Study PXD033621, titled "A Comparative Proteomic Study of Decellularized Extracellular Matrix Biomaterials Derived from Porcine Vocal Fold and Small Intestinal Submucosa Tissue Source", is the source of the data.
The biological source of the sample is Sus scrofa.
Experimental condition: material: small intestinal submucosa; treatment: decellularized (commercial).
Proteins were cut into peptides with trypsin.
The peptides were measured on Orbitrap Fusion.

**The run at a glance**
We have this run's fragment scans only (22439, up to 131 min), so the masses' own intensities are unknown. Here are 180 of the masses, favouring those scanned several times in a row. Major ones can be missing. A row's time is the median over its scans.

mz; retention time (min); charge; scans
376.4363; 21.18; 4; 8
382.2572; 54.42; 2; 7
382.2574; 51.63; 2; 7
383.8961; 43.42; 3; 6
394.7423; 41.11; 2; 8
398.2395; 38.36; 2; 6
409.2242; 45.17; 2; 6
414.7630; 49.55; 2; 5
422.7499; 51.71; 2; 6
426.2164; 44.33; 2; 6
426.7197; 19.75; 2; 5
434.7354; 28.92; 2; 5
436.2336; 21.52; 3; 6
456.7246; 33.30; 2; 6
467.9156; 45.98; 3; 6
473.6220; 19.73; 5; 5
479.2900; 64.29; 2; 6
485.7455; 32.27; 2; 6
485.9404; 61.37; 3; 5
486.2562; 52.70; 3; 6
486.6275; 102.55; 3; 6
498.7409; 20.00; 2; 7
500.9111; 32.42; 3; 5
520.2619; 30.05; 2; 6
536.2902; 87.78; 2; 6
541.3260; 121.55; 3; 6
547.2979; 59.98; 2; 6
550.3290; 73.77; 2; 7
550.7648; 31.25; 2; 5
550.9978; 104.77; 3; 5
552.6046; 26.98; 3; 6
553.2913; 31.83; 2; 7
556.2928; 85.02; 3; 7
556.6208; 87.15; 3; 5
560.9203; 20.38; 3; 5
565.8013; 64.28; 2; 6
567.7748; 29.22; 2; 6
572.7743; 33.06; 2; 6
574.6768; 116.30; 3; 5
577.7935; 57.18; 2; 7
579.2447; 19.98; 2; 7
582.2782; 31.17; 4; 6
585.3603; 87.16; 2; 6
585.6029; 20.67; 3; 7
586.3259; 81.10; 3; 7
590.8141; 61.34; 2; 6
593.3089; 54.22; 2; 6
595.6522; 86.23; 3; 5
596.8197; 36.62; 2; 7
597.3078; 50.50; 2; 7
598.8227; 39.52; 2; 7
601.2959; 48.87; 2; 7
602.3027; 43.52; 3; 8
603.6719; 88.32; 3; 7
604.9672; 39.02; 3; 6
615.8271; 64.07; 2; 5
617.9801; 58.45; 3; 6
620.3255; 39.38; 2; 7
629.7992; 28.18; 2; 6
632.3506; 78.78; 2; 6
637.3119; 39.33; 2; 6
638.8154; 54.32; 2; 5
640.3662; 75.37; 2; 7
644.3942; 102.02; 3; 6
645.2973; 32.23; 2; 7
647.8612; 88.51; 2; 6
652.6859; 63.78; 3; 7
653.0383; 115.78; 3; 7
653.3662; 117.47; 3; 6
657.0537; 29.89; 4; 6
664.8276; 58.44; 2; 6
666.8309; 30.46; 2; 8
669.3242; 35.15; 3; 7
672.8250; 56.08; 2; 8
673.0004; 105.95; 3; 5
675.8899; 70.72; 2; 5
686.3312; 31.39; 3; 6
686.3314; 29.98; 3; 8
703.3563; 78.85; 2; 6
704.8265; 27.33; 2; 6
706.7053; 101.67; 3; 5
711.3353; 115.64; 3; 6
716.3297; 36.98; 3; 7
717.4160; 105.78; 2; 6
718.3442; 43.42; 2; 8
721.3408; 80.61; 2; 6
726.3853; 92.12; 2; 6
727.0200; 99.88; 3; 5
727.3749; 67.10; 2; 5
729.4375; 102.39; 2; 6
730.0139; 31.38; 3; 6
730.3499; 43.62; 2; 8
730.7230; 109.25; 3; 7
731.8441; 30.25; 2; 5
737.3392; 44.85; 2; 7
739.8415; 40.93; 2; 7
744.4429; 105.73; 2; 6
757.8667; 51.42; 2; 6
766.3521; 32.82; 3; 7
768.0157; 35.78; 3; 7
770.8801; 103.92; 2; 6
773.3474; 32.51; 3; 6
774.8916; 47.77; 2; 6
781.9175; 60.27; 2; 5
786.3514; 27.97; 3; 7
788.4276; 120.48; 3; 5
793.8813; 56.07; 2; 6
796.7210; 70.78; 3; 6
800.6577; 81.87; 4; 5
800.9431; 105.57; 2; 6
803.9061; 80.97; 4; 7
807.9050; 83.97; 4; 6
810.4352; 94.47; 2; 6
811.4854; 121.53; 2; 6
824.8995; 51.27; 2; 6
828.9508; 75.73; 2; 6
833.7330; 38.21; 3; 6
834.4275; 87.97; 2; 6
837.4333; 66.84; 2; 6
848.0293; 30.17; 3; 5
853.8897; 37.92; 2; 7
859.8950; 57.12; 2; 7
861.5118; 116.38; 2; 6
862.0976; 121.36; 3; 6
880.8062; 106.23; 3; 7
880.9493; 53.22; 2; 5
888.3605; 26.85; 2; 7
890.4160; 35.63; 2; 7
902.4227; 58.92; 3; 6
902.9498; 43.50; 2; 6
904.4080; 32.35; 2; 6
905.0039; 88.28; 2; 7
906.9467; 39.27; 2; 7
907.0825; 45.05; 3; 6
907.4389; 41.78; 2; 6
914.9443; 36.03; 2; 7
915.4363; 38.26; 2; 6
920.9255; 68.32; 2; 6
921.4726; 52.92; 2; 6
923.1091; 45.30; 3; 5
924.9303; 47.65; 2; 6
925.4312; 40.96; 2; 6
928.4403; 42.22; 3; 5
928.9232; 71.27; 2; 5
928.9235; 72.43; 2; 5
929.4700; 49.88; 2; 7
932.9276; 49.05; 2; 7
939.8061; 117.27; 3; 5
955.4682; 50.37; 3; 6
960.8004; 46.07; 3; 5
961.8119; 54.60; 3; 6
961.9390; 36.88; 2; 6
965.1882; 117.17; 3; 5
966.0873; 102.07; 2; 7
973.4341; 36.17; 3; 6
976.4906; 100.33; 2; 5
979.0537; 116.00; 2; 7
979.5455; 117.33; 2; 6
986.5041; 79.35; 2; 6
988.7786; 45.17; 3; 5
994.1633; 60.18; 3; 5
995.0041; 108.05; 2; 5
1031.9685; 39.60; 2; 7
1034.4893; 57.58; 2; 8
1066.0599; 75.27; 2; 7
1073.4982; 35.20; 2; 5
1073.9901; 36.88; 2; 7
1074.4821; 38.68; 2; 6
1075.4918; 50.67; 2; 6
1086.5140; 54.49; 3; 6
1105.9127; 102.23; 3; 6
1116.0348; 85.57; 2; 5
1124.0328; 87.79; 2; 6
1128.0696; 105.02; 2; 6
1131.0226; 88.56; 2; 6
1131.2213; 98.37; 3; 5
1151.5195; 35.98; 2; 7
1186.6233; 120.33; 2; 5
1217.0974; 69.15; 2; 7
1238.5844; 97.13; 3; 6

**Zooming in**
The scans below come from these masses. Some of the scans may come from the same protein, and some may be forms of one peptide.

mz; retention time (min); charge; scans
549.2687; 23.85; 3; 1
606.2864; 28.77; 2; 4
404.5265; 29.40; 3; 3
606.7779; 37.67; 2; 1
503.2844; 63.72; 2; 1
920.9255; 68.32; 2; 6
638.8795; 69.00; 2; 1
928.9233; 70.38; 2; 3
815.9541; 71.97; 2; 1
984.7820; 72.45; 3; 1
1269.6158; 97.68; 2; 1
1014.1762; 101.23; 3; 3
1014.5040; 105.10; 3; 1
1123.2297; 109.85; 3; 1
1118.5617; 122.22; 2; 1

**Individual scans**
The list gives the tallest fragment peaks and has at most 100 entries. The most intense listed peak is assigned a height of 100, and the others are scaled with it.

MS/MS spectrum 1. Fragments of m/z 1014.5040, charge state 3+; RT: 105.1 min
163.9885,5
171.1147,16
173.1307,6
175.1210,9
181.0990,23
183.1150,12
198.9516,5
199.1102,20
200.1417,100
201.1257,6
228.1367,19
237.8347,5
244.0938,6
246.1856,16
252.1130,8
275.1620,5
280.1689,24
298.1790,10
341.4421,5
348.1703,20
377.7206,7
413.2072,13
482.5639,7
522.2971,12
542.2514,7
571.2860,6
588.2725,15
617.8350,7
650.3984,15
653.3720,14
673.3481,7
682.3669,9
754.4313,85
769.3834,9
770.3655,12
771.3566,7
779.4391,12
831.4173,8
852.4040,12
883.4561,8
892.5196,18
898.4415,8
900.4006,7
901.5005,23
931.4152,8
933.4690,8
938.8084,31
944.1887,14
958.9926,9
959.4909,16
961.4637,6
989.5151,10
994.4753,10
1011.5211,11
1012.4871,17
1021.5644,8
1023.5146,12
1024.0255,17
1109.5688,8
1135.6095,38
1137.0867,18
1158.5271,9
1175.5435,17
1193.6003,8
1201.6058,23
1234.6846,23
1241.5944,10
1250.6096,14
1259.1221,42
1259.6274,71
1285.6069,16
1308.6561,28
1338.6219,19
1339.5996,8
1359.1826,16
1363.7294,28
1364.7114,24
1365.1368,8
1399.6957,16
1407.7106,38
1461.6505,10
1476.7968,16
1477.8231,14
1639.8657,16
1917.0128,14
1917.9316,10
Peptide: NIPTVN(+0.98)ENLENYYLEVNELEKFEVK (0.99)
From: Lumican (LUM, A0A8D1H059)
Assigned peaks:
a2: 200.1417
y20++ iso1: 1259.6274
y20++: 1259.1221
y9: 1135.6095
y23++: 1407.7106
y23+++: 938.8084
y11: 1363.7294
y21++: 1308.6561
PTV-H2O internal: 280.1689
y19++: 1201.6058
y10: 1234.6846
b2: 228.1367
y7: 892.5196
y18++: 1137.0867
y16++ iso1: 1024.0255
y12: 1476.7968
y22++: 1359.1826
y2: 246.1856
y13: 1639.8657
y15++ iso1: 959.4909
y5: 650.3984
y15: 1917.0128
y20-NH3++: 1250.6096
PTVN(+0.98) internal: 413.2072
y16++: 1023.5146
y4: 522.2971
y6: 779.4391
PTV internal: 298.1790
b7: 769.3834
y15++: 958.9926
y11++: 682.3669
y8: 1021.5644
y10++: 617.8350
PTVN(+0.98)E internal: 542.2514

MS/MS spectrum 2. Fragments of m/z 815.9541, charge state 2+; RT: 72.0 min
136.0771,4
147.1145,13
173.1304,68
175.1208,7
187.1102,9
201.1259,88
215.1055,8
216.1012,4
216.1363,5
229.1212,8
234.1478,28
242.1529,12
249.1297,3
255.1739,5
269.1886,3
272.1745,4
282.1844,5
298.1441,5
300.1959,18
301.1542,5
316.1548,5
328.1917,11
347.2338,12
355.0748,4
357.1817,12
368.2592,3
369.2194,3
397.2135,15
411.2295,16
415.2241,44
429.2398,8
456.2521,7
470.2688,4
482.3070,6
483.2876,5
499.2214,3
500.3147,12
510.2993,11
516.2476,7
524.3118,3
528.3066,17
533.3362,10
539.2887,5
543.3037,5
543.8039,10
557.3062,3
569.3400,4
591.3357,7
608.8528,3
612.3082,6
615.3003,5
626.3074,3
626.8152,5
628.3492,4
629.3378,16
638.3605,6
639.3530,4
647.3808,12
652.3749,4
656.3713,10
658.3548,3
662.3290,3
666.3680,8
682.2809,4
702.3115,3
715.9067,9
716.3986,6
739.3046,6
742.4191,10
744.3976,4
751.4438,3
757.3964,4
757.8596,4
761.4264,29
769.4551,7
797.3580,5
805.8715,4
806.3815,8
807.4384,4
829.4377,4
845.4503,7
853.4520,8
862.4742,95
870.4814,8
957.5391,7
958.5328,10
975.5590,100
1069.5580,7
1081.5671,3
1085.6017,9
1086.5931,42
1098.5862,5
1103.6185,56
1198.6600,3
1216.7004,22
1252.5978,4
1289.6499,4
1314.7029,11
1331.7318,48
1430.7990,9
Peptide: SLVDLQLTNNK(+58.01)ISK (0.75)
From: Lumican (LUM, A0A8D1H059), if the peptide is right
Assigned peaks:
y8: 975.5590
y7: 862.4742
b2: 201.1259
a2: 173.1304
y9: 1103.6185
y11: 1331.7318
b4: 415.2241
y9-NH3: 1086.5931
y6: 761.4264
y2: 234.1478
y10: 1216.7004
b3: 300.1959
b5: 528.3066
b4-H2O: 397.2135
y1: 147.1145
y5: 647.3808
DLQ internal: 357.1817
LQ internal: 242.1529
a5: 500.3147
y3: 347.2338
LVD internal: 328.1917
y11-NH3: 1314.7029
b5-H2O: 510.2993
b6: 656.3713
y9-NH3++: 543.8039
y4: 533.3362
y8-NH3: 958.5328
y12: 1430.7990
y9-H2O: 1085.6017
VD-CO internal: 187.1102
y12++: 715.9067
DL internal: 229.1212
VD internal: 215.1055
y11++: 666.3680
y7-NH3: 845.4503
TNNK(+58.01) internal: 516.2476
b7: 769.4551
VDLQ internal: 456.2521
b6-H2O: 638.3605
NK(+58.01) internal: 301.1542
y9-H2O++: 543.3037
b10: 1098.5862
b3-H2O: 282.1844
y2-H2O: 216.1363
DLQL internal: 470.2688
y6-NH3: 744.3976
TN internal: 216.1012
y10++: 608.8528
b10-NH3: 1081.5671
b7-H2O: 751.4438

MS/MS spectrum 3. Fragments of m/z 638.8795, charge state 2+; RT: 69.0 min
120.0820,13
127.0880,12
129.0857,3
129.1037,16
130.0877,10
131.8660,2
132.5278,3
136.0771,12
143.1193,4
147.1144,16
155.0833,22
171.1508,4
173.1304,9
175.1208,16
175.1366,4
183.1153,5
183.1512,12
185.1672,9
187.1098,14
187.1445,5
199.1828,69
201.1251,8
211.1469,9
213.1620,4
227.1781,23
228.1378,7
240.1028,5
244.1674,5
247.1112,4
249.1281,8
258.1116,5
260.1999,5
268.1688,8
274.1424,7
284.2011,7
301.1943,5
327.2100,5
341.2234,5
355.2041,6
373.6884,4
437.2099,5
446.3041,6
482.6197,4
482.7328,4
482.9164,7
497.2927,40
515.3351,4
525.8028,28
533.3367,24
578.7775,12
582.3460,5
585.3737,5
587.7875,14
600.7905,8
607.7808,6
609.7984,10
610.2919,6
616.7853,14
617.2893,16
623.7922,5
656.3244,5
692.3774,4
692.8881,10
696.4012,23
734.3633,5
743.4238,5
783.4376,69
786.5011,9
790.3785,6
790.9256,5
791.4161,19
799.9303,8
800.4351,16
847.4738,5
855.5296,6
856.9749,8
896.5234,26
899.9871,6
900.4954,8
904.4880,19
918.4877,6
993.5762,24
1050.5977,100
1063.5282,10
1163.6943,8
Peptide: ILGPLSYSK(+58.01)IK (0.75)
From: Lumican (LUM, A0A8D1H059), if the peptide is right
Assigned peaks:
y9: 1050.5977
a2: 199.1828
y6: 783.4376
y8++: 497.2927
y9++: 525.8028
y7: 896.5234
y8: 993.5762
y4: 533.3367
b2: 227.1781
y5: 696.4012
GP internal: 155.0833
y1: 147.1144
y1-H2O: 129.1037
GP-CO internal: 127.0880
PL-CO internal: 183.1512
imm. Y: 136.0771
y1-NH3: 130.0877
LS-CO internal: 173.1304
PL internal: 211.1469
LS internal: 201.1251
y10: 1163.6943
LGP internal: 268.1688
SK(+58.01) internal: 274.1424
b3: 284.2011
y3: 446.3041
GPLS internal: 355.2041
y2: 260.1999
y10++: 582.3460
YSK(+58.01) internal: 437.2099
LS-H2O internal: 183.1153

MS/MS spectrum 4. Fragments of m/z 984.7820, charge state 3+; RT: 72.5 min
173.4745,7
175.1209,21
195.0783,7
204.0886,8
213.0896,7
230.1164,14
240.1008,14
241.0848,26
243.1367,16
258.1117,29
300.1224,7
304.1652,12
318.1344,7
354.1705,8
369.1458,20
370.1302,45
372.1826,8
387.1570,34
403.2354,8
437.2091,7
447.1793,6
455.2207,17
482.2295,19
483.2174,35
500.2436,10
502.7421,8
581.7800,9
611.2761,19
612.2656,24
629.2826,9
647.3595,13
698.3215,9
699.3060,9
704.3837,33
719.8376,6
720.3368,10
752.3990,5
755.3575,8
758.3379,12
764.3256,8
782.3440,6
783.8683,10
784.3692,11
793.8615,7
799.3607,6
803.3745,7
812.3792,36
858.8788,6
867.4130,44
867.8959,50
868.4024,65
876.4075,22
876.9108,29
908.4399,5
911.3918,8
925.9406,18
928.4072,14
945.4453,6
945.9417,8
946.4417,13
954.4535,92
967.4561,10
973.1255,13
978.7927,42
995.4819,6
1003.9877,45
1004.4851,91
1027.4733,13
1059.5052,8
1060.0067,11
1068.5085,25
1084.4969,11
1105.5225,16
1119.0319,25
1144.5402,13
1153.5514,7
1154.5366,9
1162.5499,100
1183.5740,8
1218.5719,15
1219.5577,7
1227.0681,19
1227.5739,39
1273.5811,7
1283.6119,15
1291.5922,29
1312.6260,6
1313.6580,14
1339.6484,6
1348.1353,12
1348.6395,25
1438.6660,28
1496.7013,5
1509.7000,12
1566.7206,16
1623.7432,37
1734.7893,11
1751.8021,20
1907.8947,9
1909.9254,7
Peptide: QEELESTEVGVQGGAFEGTHM(+31.99)GPFVER (0.90)
From: EH domain containing 2 (EHD2, A0A8D0QZ29)
Assigned peaks:
y10: 1162.5499
y18++: 954.4535
y8: 1004.4851
y16-NH3++ iso1: 868.4024
y16-NH3++: 867.8959
b3-NH3: 370.1302
y19++: 1003.9877
y7: 867.4130
precursor-H2O+++: 978.7927
y23++ iso1: 1227.5739
y15: 1623.7432
y15++: 812.3792
b4-NH3: 483.2174
b3: 387.1570
y6: 704.3837
b2: 258.1117
y11: 1291.5922
y16++ iso1: 876.9108
y12: 1438.6660
b2-NH3: 241.0848
y25++ iso1: 1348.6395
y21++: 1119.0319
y20++: 1068.5085
b5-NH3: 612.2656
y16++: 876.4075
y1: 175.1209
y16: 1751.8021
b3-H2O: 369.1458
b4-H2O: 482.2295
y23++: 1227.0681
b5-H2O: 611.2761
y17++: 925.9406
EL internal: 243.1367
y9: 1105.5225
y14: 1566.7206
y23-NH3++: 1218.5719
y24++: 1283.6119
b2-H2O: 240.1008
a2: 230.1164
b8-H2O: 928.4072
y18-NH3++ iso1: 946.4417
b9-H2O: 1027.4733
y10-H2O: 1144.5402
y5: 647.3595
y2: 304.1652
y25++: 1348.1353
y13: 1509.7000
b10-H2O: 1084.4969
y14++ iso1: 784.3692
y20-NH3++: 1060.0067
y16-NH3: 1734.7893
y14++: 783.8683
y12++ iso1: 720.3368
b4: 500.2436
b5: 629.2826
y18: 1907.8947
y10++: 581.7800
EEL internal: 372.1826
y3: 403.2354
b11-H2O: 1183.5740
y13++: 755.3575
y8++: 502.7421
y18-NH3++: 945.9417
y20-H2O++: 1059.5052
EEL-H2O internal: 354.1705
y22-H2O++: 1153.5514
EST internal: 318.1344
y15-H2O++: 803.3745
EST-H2O internal: 300.1224
y11-H2O: 1273.5811
y19-NH3++: 995.4819
y12++: 719.8376
ESTE internal: 447.1793
b7-H2O: 799.3607
y18-H2O++: 945.4453
b15-H2O: 1496.7013

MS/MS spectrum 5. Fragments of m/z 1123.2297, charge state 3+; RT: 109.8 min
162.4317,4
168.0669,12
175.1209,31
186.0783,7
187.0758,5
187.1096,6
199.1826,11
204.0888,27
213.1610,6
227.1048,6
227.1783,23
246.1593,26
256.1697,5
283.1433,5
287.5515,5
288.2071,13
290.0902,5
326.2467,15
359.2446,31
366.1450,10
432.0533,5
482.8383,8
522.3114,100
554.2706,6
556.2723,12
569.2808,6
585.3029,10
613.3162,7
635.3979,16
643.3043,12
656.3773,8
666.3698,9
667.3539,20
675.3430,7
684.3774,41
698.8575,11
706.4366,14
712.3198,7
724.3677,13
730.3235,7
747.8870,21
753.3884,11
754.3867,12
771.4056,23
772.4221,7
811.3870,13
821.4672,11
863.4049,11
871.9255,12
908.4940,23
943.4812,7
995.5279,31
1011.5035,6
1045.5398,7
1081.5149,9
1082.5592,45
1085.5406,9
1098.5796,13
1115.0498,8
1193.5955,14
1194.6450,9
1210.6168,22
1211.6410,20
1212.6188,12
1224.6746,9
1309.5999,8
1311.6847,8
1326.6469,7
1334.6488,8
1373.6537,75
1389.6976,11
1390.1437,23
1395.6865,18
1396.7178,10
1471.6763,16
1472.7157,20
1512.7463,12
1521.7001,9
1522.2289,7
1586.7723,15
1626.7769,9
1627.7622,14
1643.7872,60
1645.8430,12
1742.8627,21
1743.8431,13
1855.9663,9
Peptide: AALSAGNVSPETIDSVIVGNVM(+31.99)QSSSDAIYLAR (0.90)
From: Acetyl-CoA acyltransferase 2 (ACAA2, A0A8D0NUH5)
Assigned peaks:
y4: 522.3114
y12: 1373.6537
y15: 1643.7872
y10: 1082.5592
b8: 684.3774
y3: 359.2446
y9: 995.5279
y1: 175.1209
y2: 246.1593
b9: 771.4056
y8: 908.4940
y11: 1210.6168
y16: 1742.8627
b13: 1211.6410
y13: 1472.7157
b8-NH3: 667.3539
b15-H2O: 1395.6865
y5: 635.3979
y14: 1586.7723
y6: 706.4366
y11-NH3: 1193.5955
PETIDS internal: 643.3043
y16++: 871.9255
b9-NH3: 754.3867
b16: 1512.7463
PETID internal: 556.2723
b9-H2O: 753.3884
y7: 821.4672
y16-NH3++: 863.4049
b7: 585.3029
b12-NH3: 1081.5149
y17: 1855.9663
b8-H2O: 666.3698
y15-NH3: 1626.7769
a8: 656.3773
b14: 1326.6469
VS internal: 187.1096
PE internal: 227.1048
VI internal: 213.1610
b3: 256.1697

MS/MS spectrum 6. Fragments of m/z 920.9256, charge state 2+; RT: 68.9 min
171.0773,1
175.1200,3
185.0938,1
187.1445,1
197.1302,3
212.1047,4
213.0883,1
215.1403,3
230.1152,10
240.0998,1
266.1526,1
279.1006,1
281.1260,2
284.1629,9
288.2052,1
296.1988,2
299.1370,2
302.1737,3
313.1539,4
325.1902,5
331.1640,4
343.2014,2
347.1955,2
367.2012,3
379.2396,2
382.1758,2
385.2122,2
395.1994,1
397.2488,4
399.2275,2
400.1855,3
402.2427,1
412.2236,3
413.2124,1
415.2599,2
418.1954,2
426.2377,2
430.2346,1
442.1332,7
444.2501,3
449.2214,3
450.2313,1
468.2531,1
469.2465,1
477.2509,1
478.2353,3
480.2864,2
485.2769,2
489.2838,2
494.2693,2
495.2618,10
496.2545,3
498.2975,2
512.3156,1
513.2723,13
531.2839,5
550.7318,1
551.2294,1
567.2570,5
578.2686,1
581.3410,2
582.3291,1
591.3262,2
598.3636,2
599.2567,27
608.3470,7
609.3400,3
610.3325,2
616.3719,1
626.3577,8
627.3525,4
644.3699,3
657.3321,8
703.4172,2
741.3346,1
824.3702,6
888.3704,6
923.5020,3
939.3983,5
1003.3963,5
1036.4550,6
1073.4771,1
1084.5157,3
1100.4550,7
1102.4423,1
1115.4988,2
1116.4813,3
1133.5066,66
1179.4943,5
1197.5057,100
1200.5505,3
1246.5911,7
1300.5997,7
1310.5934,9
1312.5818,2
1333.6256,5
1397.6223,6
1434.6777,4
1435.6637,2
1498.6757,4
Peptide: ITQTSLPPDM(+15.99)YEC(+58.01)LR (0.99)
From: Lumican (LUM, A0A8D1H059)
Assigned peaks:
y9: 1197.5057
y9-CH4SO: 1133.5066
y9++: 599.2567
b5-H2O: 513.2723
TQ internal: 230.1152
y10: 1310.5934
TSL-H2O internal: 284.1629
b6-H2O: 626.3577
y8: 1100.4550
b11-NH3: 1246.5911
y6: 888.3704
y11: 1397.6223
y6-CH4SO: 824.3702
y8-CH4SO: 1036.4550
y7: 1003.3963
y7-CH4SO: 939.3983
y9-H2O: 1179.4943
y11-CH4SO: 1333.6256
b5: 531.2839
y9-CH4SO++: 567.2570
b3-H2O: 325.1902
TQT-H2O internal: 313.1539
TQ-H2O internal: 212.1047
y12: 1498.6757
TQT internal: 331.1640
y12-CH4SO: 1434.6777
b2-H2O: 197.1302
b6: 644.3699
y1: 175.1200
y3: 449.2214
b2: 215.1403
TSL internal: 302.1737
b4: 444.2501
b3: 343.2014
b4-H2O: 426.2377
TQTS internal: 418.1954
TSLP internal: 399.2275
y8++ iso1: 551.2294
y5: 741.3346
a2: 187.1445
a6: 616.3719
PD internal: 213.0883
y8++: 550.7318
PD-CO internal: 185.0938
y2: 288.2052
y4: 578.2686
QTSL internal: 430.2346

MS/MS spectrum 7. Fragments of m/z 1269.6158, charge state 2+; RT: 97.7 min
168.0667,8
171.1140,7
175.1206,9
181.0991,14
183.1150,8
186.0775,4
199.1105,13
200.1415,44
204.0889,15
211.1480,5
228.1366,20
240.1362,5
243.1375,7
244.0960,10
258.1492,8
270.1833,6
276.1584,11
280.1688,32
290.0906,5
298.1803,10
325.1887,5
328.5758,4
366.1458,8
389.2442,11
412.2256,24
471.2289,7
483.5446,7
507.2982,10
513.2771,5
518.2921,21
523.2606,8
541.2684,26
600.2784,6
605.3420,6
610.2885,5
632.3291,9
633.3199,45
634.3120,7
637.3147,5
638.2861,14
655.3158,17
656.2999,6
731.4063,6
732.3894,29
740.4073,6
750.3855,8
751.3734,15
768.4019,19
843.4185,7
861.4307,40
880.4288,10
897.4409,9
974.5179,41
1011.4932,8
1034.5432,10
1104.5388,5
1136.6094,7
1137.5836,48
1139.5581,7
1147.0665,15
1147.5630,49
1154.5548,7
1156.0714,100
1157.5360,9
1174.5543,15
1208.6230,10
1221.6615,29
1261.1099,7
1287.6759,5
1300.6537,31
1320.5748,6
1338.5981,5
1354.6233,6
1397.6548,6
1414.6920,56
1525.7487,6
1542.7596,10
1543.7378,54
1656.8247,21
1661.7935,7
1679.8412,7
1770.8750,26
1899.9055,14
Relative to scan 1, the neutral mass is about 503.27 Da lighter. The peaks in common include that scan's b2. Moved by the same mass, divided by the ion's charge: scan 1's y6 to 276.1584 (y2 here), y7 to 389.2442 (y3 here), y8 to 518.2921 (y4 here), y23++ to 1156.0714 (y19++ here).
Peptide: NIPTVNENLENYYLEVN(+0.98)ELEK (0.99)
From: Lumican (LUM, A0A8D1H059)
Assigned peaks:
y19++: 1156.0714
y11: 1414.6920
y12: 1543.7378
y19-NH3++: 1147.5630
y9: 1137.5836
y5: 633.3199
a2: 200.1415
y8: 974.5179
y7: 861.4307
PTV-H2O internal: 280.1688
y10: 1300.6537
y6: 732.3894
PTVNE internal: 541.2684
y14: 1770.8750
PTVN internal: 412.2256
y4: 518.2921
y13: 1656.8247
b2: 228.1366
b7: 768.4019
PTVNEN internal: 655.3158
y19-H2O++: 1147.0665
b7-NH3: 751.3734
y15: 1899.9055
PT-H2O internal: 181.0991
PT internal: 199.1105
y3: 389.2442
y2: 276.1584
PTV internal: 298.1803
b5-H2O: 507.2982
NE internal: 244.0960
y2-H2O: 258.1492
b7-H2O: 750.3855
PT-CO internal: 171.1140
NENL internal: 471.2289
precursor-NH3++: 1261.1099
y7-H2O: 843.4185
LE internal: 243.1375
y11-NH3: 1397.6548
a7: 740.4073
y12-H2O: 1525.7487
IP internal: 211.1480
b3: 325.1887

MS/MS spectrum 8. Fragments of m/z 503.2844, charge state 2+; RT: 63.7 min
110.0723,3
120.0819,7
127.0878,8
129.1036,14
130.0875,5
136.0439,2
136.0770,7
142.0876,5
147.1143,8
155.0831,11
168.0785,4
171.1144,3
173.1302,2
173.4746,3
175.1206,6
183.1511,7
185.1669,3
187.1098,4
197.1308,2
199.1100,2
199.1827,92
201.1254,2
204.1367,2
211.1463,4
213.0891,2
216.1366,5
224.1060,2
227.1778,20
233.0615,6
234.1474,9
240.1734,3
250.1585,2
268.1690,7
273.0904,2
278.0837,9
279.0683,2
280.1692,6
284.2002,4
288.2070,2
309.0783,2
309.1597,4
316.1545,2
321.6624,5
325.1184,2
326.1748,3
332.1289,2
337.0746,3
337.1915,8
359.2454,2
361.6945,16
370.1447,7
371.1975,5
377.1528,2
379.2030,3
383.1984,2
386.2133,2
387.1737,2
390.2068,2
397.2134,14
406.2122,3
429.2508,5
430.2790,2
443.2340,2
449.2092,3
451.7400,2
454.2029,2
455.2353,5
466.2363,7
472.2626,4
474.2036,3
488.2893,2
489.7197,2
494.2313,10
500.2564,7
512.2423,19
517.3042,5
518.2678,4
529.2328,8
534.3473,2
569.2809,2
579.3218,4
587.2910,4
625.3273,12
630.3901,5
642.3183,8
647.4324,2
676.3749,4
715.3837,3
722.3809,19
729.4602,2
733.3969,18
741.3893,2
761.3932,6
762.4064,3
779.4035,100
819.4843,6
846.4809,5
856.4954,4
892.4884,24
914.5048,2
Peptide: ILGPLS(+27.99)YSK (0.90)
From: Lumican (LUM, A0A8D1H059)
Assigned peaks:
y7: 779.4035
a2: 199.1827
y8: 892.4884
b2: 227.1778
y4: 512.2423
y6: 722.3809
y6++: 361.6945
y1-H2O: 129.1036
y3: 397.2134
y5: 625.3273
GP internal: 155.0831
y4-H2O: 494.2313
y2: 234.1474
GP-CO internal: 127.0878
y1: 147.1143
LGP internal: 268.1690
imm. Y: 136.0770
PL-CO internal: 183.1511
y7-H2O: 761.3932
y2-H2O: 216.1366
y1-NH3: 130.0875
b3: 284.2002
PL internal: 211.1463
PLS(+27.99) internal: 326.1748
LG internal: 171.1144
y3-H2O: 379.2030
GPLS(+27.99) internal: 383.1984
y7++: 390.2068

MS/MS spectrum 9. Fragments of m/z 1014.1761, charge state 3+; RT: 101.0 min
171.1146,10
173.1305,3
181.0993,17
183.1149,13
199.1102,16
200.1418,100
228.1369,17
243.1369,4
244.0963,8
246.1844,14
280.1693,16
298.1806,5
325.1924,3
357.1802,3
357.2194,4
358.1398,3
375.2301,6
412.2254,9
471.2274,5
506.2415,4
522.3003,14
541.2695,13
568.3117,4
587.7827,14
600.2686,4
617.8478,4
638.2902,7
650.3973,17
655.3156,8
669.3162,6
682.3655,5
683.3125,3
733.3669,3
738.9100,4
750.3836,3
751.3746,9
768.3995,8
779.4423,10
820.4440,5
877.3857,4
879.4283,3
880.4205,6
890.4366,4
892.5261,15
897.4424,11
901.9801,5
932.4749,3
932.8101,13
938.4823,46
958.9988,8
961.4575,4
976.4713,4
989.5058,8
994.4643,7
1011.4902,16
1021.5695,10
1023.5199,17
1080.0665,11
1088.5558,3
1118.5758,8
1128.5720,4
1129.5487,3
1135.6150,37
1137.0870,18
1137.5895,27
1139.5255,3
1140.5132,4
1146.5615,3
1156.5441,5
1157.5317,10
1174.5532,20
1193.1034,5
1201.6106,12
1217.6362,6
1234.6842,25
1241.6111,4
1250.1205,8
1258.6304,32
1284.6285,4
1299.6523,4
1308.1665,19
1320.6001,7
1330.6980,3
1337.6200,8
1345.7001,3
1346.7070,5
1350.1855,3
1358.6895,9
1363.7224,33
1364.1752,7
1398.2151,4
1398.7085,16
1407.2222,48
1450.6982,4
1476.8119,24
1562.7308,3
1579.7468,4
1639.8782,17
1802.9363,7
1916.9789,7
Against scan 1, the neutral mass is about 0.98 Da lighter. The peaks in common include scan 1's y11++, y12, y13, y15, y15++, y16++, y18++ and y19++. Shifted by that mass, divided by the ion's charge: that scan's b7 to 768.3995, y20++ to 1258.6304, y21++ to 1308.1665, y22++ to 1358.6895, y23++ to 1407.2222.
Peptide: NIPTVNENLENYYLEVNELEKFEVK (0.99)
From: Lumican (LUM, A0A8D1H059)
Assigned peaks:
a2: 200.1418
y23++: 1407.2222
y23+++: 938.4823
y9: 1135.6150
y11: 1363.7224
y20++: 1258.6304
y18++ iso1: 1137.5895
y10: 1234.6842
y12: 1476.8119
y21++: 1308.1665
y18++: 1137.0870
y5: 650.3973
b2: 228.1369
y13: 1639.8782
y16++: 1023.5199
PT-H2O internal: 181.0993
y23-NH3++: 1398.7085
PTV-H2O internal: 280.1693
PT internal: 199.1102
y7: 892.5261
y4: 522.3003
y2: 246.1844
PTVNE internal: 541.2695
y19++: 1201.6106
y17++: 1080.0665
y6: 779.4423
PT-CO internal: 171.1146
y8: 1021.5695
PTVN internal: 412.2254
b7-NH3: 751.3746
y22++: 1358.6895
y15++: 958.9988
PTVNEN internal: 655.3156
y20-NH3++: 1250.1205
b7: 768.3995
NE internal: 244.0963
y15: 1916.9789
y14: 1802.9363
y3: 375.2301
NENL internal: 471.2274
y13++: 820.4440
y11-NH3: 1346.7070
y19-NH3++: 1193.1034
y14++: 901.9801
PTV internal: 298.1806
y11++: 682.3655
y21-NH3++: 1299.6523
y18-NH3++: 1128.5720
y10++: 617.8478
y12++: 738.9100
LE internal: 243.1369
y23-H2O++: 1398.2151
y9++: 568.3117
y3-H2O: 357.2194
NEN internal: 358.1398
ENL internal: 357.1802
y22-NH3++: 1350.1855
b3: 325.1924
b7-H2O: 750.3836

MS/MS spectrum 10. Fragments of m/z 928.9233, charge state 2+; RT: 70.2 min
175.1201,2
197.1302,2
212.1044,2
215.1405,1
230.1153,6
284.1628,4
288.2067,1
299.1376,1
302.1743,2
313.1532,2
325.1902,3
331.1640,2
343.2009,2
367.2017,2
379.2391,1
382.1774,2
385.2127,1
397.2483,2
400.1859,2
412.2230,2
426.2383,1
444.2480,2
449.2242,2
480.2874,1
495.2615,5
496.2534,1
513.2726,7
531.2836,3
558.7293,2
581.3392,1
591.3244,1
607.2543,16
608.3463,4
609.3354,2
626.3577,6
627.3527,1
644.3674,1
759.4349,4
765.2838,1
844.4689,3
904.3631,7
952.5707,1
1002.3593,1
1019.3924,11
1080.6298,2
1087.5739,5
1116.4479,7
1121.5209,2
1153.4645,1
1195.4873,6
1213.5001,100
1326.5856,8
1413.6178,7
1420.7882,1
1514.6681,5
Compared with scan 6, this peptide measures about 16.00 Da heavier. The peaks in common include that scan's b2, b3, b4, b5, b6, y1, y2 and y3. Moved by the same mass, divided by the ion's charge: that scan's y6 to 904.3631, y7 to 1019.3924, y8 to 1116.4479, y8++ to 558.7293, y9 to 1213.5001.
Peptide: ITQTSLPPDM(+31.99)YEC(+58.01)LR (0.85)
From: Lumican (LUM, A0A8D1H059)
Assigned peaks:
y9: 1213.5001
y9++: 607.2543
y7: 1019.3924
y10: 1326.5856
b5-H2O: 513.2726
y8: 1116.4479
y11: 1413.6178
y6: 904.3631
b6-H2O: 626.3577
TQ internal: 230.1153
y9-H2O: 1195.4873
y12: 1514.6681
TSL-H2O internal: 284.1628
b3-H2O: 325.1902
b5: 531.2836
TQT internal: 331.1640
TQT-H2O internal: 313.1532
TQ-H2O internal: 212.1044
y3: 449.2242
y8++: 558.7293
b4: 444.2480
y1: 175.1201
TSL internal: 302.1743
b3: 343.2009
b2-H2O: 197.1302
b6: 644.3674
b2: 215.1405
y7-NH3: 1002.3593
b4-H2O: 426.2383
PPDM(+31.99)YE internal: 765.2838
y2: 288.2067

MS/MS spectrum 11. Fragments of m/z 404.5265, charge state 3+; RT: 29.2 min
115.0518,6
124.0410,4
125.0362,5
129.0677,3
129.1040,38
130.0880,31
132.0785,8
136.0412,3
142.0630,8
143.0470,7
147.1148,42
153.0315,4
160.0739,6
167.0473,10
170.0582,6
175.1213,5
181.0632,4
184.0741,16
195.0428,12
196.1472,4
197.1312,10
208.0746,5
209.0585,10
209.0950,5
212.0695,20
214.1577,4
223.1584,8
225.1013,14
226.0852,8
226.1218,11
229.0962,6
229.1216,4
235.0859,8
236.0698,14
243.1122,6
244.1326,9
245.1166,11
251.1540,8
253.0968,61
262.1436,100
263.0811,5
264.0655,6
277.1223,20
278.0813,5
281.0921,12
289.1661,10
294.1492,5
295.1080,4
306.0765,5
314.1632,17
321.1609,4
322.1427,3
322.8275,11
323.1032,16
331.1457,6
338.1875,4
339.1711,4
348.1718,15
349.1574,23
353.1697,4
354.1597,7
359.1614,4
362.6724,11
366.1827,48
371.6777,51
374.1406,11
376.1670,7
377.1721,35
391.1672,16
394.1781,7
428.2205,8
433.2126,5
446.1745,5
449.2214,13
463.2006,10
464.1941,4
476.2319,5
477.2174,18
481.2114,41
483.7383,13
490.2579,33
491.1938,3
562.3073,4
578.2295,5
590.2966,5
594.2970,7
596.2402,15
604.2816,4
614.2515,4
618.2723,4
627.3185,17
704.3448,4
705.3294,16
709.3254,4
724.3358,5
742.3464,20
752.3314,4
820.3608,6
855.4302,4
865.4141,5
Peptide: NNQIDHIDDK (0.99)
From: Lumican (LUM, A0A8D1H059)
Assigned peaks:
y2: 262.1436
y6++: 371.6777
IDH internal: 366.1827
y1: 147.1148
DHID internal: 481.2114
y1-H2O: 129.1040
y3: 377.1721
y4: 490.2579
y1-NH3: 130.0880
b2-NH3: 212.0695
y6: 742.3464
y5: 627.3185
y5++: 314.1632
y8-NH3++: 483.7383
y6-H2O++: 362.6724
y2-NH3: 245.1166
y2-H2O: 244.1326
y7++: 428.2205
b2: 229.0962
y6-H2O: 724.3358
y7: 855.4302
y3-H2O: 359.1614

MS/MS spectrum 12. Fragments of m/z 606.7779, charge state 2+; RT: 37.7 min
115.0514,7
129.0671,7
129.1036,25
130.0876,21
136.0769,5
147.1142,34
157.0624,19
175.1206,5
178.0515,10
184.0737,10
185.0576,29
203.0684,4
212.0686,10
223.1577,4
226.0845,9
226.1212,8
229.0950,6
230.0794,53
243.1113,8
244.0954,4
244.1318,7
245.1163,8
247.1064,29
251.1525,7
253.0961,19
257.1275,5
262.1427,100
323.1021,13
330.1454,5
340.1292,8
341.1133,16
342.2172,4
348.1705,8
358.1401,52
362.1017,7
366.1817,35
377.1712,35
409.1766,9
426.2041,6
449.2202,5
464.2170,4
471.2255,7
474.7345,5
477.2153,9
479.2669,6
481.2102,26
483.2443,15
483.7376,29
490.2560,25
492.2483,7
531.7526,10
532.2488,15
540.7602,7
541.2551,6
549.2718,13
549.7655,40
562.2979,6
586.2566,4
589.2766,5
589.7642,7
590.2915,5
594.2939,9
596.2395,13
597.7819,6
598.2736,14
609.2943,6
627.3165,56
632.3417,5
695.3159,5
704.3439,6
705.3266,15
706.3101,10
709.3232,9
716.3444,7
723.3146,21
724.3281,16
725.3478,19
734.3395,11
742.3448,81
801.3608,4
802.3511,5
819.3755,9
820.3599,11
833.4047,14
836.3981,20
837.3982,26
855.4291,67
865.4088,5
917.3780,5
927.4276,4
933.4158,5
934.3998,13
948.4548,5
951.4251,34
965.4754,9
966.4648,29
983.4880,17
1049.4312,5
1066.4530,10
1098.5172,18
Compared with scan 11, this peptide measures about 0.98 Da heavier. Recurring here: scan 11's y1, y2, y3, y4, y5, y6 and y7. Moved by the same mass: scan 11's b2 to 230.0794.
Peptide: N(+0.98)NQIDHIDDK (0.50); NN(+0.98)QIDHIDDK (0.45)
From: Lumican (LUM, A0A8D1H059)
Assigned peaks, assuming the first:
y2: 262.1427
y6: 742.3448
y7: 855.4291
y5: 627.3165
b2: 230.0794
b3: 358.1401
y3: 377.1712
IDH internal: 366.1817
y1: 147.1142
b8: 951.4251
y8-NH3: 966.4648
y8-NH3++: 483.7376
DHID internal: 481.2102
y1-H2O: 129.1036
y4: 490.2560
b6: 723.3146
y1-NH3: 130.0876
b7: 836.3981
DH internal: 253.0961
y8: 983.4880
y6-H2O: 724.3281
b3-NH3: 341.1133
y8-H2O++: 483.2443
precursor-NH3++: 598.2736
b8-NH3: 934.3998
y9++: 549.2718
b9: 1066.4530
b2-H2O: 212.0686
b7-NH3: 819.3755
y8-H2O: 965.4754
y2-NH3: 245.1163
b3-H2O: 340.1292
NQ internal: 243.1113
y9-NH3++: 540.7602
HI internal: 251.1525
y8++: 492.2483
y2-H2O: 244.1318
b4: 471.2255
IDHI internal: 479.2669
precursor-H2O++: 597.7819
a6: 695.3159
a3: 330.1454
b8-H2O: 933.4158
b9-NH3: 1049.4312
HI-CO internal: 223.1577
b5: 586.2566

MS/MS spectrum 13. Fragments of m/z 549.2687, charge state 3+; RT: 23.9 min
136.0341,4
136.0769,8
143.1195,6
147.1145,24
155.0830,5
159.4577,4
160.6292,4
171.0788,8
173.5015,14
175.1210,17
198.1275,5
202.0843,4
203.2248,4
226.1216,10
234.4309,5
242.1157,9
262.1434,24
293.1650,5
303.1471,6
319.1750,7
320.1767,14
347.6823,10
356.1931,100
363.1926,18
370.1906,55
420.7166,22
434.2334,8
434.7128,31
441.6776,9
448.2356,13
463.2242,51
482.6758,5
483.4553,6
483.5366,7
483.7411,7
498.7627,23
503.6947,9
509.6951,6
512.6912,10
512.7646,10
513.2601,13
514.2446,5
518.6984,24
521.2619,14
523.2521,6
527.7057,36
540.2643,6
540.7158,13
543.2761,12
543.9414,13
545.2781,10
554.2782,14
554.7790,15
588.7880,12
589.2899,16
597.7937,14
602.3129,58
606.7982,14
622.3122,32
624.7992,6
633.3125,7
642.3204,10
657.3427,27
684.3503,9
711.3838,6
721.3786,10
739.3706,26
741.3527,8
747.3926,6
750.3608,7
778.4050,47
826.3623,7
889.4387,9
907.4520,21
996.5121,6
Peptide: YRQPGHEGVTSATDK (0.99)
From: CD151 molecule (Raph blood group) (A0A8D0NRK8)
Assigned peaks:
b5: 602.3129
b6++: 370.1906
b8++: 463.2242
y8: 778.4050
y6: 622.3122
b7++: 434.7128
b6: 739.3706
y1: 147.1145
y2: 262.1434
y9: 907.4520
y3: 363.1926
b10-H2O++ iso1: 554.7790
y5: 521.2619
b11++: 606.7982
b11-H2O++: 597.7937
b2: 320.1767
b10-H2O++: 554.2782
b3: 448.2356
precursor-H2O+++: 543.2761
b12++: 642.3204
b9++: 512.7646
y7: 721.3786
QP internal: 226.1216
y9-H2O: 889.4387
y4: 434.2334
b14-H2O++: 741.3527
imm. Y: 136.0769
b12-H2O++: 633.3125
b14++: 750.3608
b2-NH3: 303.1471
QP-CO internal: 198.1275
PG internal: 155.0830
y10-NH3++: 514.2446

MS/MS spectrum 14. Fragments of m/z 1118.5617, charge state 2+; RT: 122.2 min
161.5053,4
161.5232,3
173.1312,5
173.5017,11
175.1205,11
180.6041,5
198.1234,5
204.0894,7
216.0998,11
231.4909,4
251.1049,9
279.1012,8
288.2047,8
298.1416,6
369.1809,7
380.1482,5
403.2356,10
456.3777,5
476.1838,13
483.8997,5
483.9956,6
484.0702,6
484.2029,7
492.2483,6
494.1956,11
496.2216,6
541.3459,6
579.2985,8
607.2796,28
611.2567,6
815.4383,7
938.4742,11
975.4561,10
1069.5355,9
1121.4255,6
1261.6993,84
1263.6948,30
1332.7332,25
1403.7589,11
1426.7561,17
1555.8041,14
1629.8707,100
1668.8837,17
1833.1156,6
Peptide: DYTNLPEAAPLLTILDM(+31.99)SAR (0.85)
From: Nucleoredoxin (NXN, I3LEF2)
Assigned peaks:
y15: 1629.8707
y11: 1261.6993
b5: 607.2796
y12: 1332.7332
b4-H2O: 476.1838
y8: 938.4742
y1: 175.1205
TN internal: 216.0998
b4: 494.1956
y13: 1403.7589
b9: 975.4561
a2: 251.1049
b2: 279.1012
y15++: 815.4383
PEAA internal: 369.1809
y5: 611.2567
PEA internal: 298.1416
YTNL internal: 492.2483
y4: 496.2216
b3: 380.1482

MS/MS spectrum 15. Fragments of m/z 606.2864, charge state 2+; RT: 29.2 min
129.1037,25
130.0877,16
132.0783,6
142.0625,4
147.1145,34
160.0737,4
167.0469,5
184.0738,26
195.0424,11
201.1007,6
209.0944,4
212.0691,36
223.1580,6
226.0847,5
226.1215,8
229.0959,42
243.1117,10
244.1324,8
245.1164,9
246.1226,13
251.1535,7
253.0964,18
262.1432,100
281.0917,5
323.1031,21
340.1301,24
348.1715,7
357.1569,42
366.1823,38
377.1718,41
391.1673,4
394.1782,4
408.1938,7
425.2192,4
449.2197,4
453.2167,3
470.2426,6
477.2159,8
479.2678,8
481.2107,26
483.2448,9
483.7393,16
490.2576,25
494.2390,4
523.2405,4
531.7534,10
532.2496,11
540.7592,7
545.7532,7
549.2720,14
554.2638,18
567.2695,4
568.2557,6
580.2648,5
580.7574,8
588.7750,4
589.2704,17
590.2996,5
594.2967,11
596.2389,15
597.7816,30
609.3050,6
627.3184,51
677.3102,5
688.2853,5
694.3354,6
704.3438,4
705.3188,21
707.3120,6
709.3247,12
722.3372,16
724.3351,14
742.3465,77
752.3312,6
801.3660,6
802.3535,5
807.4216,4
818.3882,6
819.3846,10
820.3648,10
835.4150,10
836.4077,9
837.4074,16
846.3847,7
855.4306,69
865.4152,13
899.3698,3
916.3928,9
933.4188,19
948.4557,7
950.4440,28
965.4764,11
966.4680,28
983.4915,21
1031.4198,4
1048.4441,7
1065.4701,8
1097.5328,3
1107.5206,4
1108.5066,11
Same neutral mass as scan 11, in a different charge state and at about the same time. Shared peaks include that scan's b2, y1, y2, y3, y4, y5, y6 and y7.
Peptide: NNQIDHIDDK (0.99)
From: Lumican (LUM, A0A8D1H059)
Assigned peaks:
y2: 262.1432
y6: 742.3465
y7: 855.4306
y5: 627.3184
b3: 357.1569
b2: 229.0959
y3: 377.1718
IDH internal: 366.1823
b2-NH3: 212.0691
y1: 147.1145
precursor-NH3++: 597.7816
y8-NH3: 966.4680
b8: 950.4440
DHID internal: 481.2107
y4: 490.2576
y1-H2O: 129.1037
b3-NH3: 340.1301
y8: 983.4915
b8-NH3: 933.4188
DH internal: 253.0964
y1-NH3: 130.0877
y8-NH3++: 483.7393
b6: 722.3372
y9++: 549.2720
y6-H2O: 724.3351
y8-H2O: 965.4764
b7: 835.4150
NQ internal: 243.1117
y2-NH3: 245.1164
y8-H2O++: 483.2448
IDHI internal: 479.2678
b9: 1065.4701
y2-H2O: 244.1324
b9-NH3: 1048.4441
y9-NH3++: 540.7592
HI internal: 251.1535
a6: 694.3354
a2: 201.1007
y5-H2O: 609.3050
b7-NH3: 818.3882
HI-CO internal: 223.1580
b4: 470.2426
a7: 807.4216
QIDH internal: 494.2390
b4-NH3: 453.2167
y9: 1097.5328

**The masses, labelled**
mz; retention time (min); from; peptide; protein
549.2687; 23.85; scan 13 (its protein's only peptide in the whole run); YRQPGHEGVTSATDK; CD151 molecule (Raph blood group) (A0A8D0NRK8) (rests on one peptide)
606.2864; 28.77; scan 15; NNQIDHIDDK; LUM
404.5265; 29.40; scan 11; NNQIDHIDDK; LUM
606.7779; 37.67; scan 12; N(+0.98)NQIDHIDDK (site uncertain); LUM
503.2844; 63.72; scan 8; ILGPLS(+27.99)YSK; LUM
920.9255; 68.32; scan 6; ITQTSLPPDM(+15.99)YEC(+58.01)LR; LUM
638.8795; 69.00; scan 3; ILGPLSYSK(+58.01)IK (uncertain); LUM, if the peptide is right
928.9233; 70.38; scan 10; ITQTSLPPDM(+31.99)YEC(+58.01)LR; LUM
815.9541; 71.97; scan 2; SLVDLQLTNNK(+58.01)ISK (uncertain); LUM, if the peptide is right
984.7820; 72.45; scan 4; QEELESTEVGVQGGAFEGTHM(+31.99)GPFVER; EHD2
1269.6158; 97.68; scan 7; NIPTVNENLENYYLEVN(+0.98)ELEK; LUM
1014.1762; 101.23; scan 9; NIPTVNENLENYYLEVNELEKFEVK; LUM
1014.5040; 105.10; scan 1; NIPTVN(+0.98)ENLENYYLEVNELEKFEVK; LUM
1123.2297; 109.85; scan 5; AALSAGNVSPETIDSVIVGNVM(+31.99)QSSSDAIYLAR; ACAA2
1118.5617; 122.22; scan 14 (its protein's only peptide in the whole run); DYTNLPEAAPLLTILDM(+31.99)SAR; NXN (rests on one peptide)

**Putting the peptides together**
- Scans 1, 6, 7, 8, 9, 10, 11, 12 and 15: 5 peptides of Lumican (LUM, A0A8D1H059). These scans cover residues 87-96, 280-304, 309-317 and 328-342 of its 350 residues. Scans 2 and 3 may belong here too.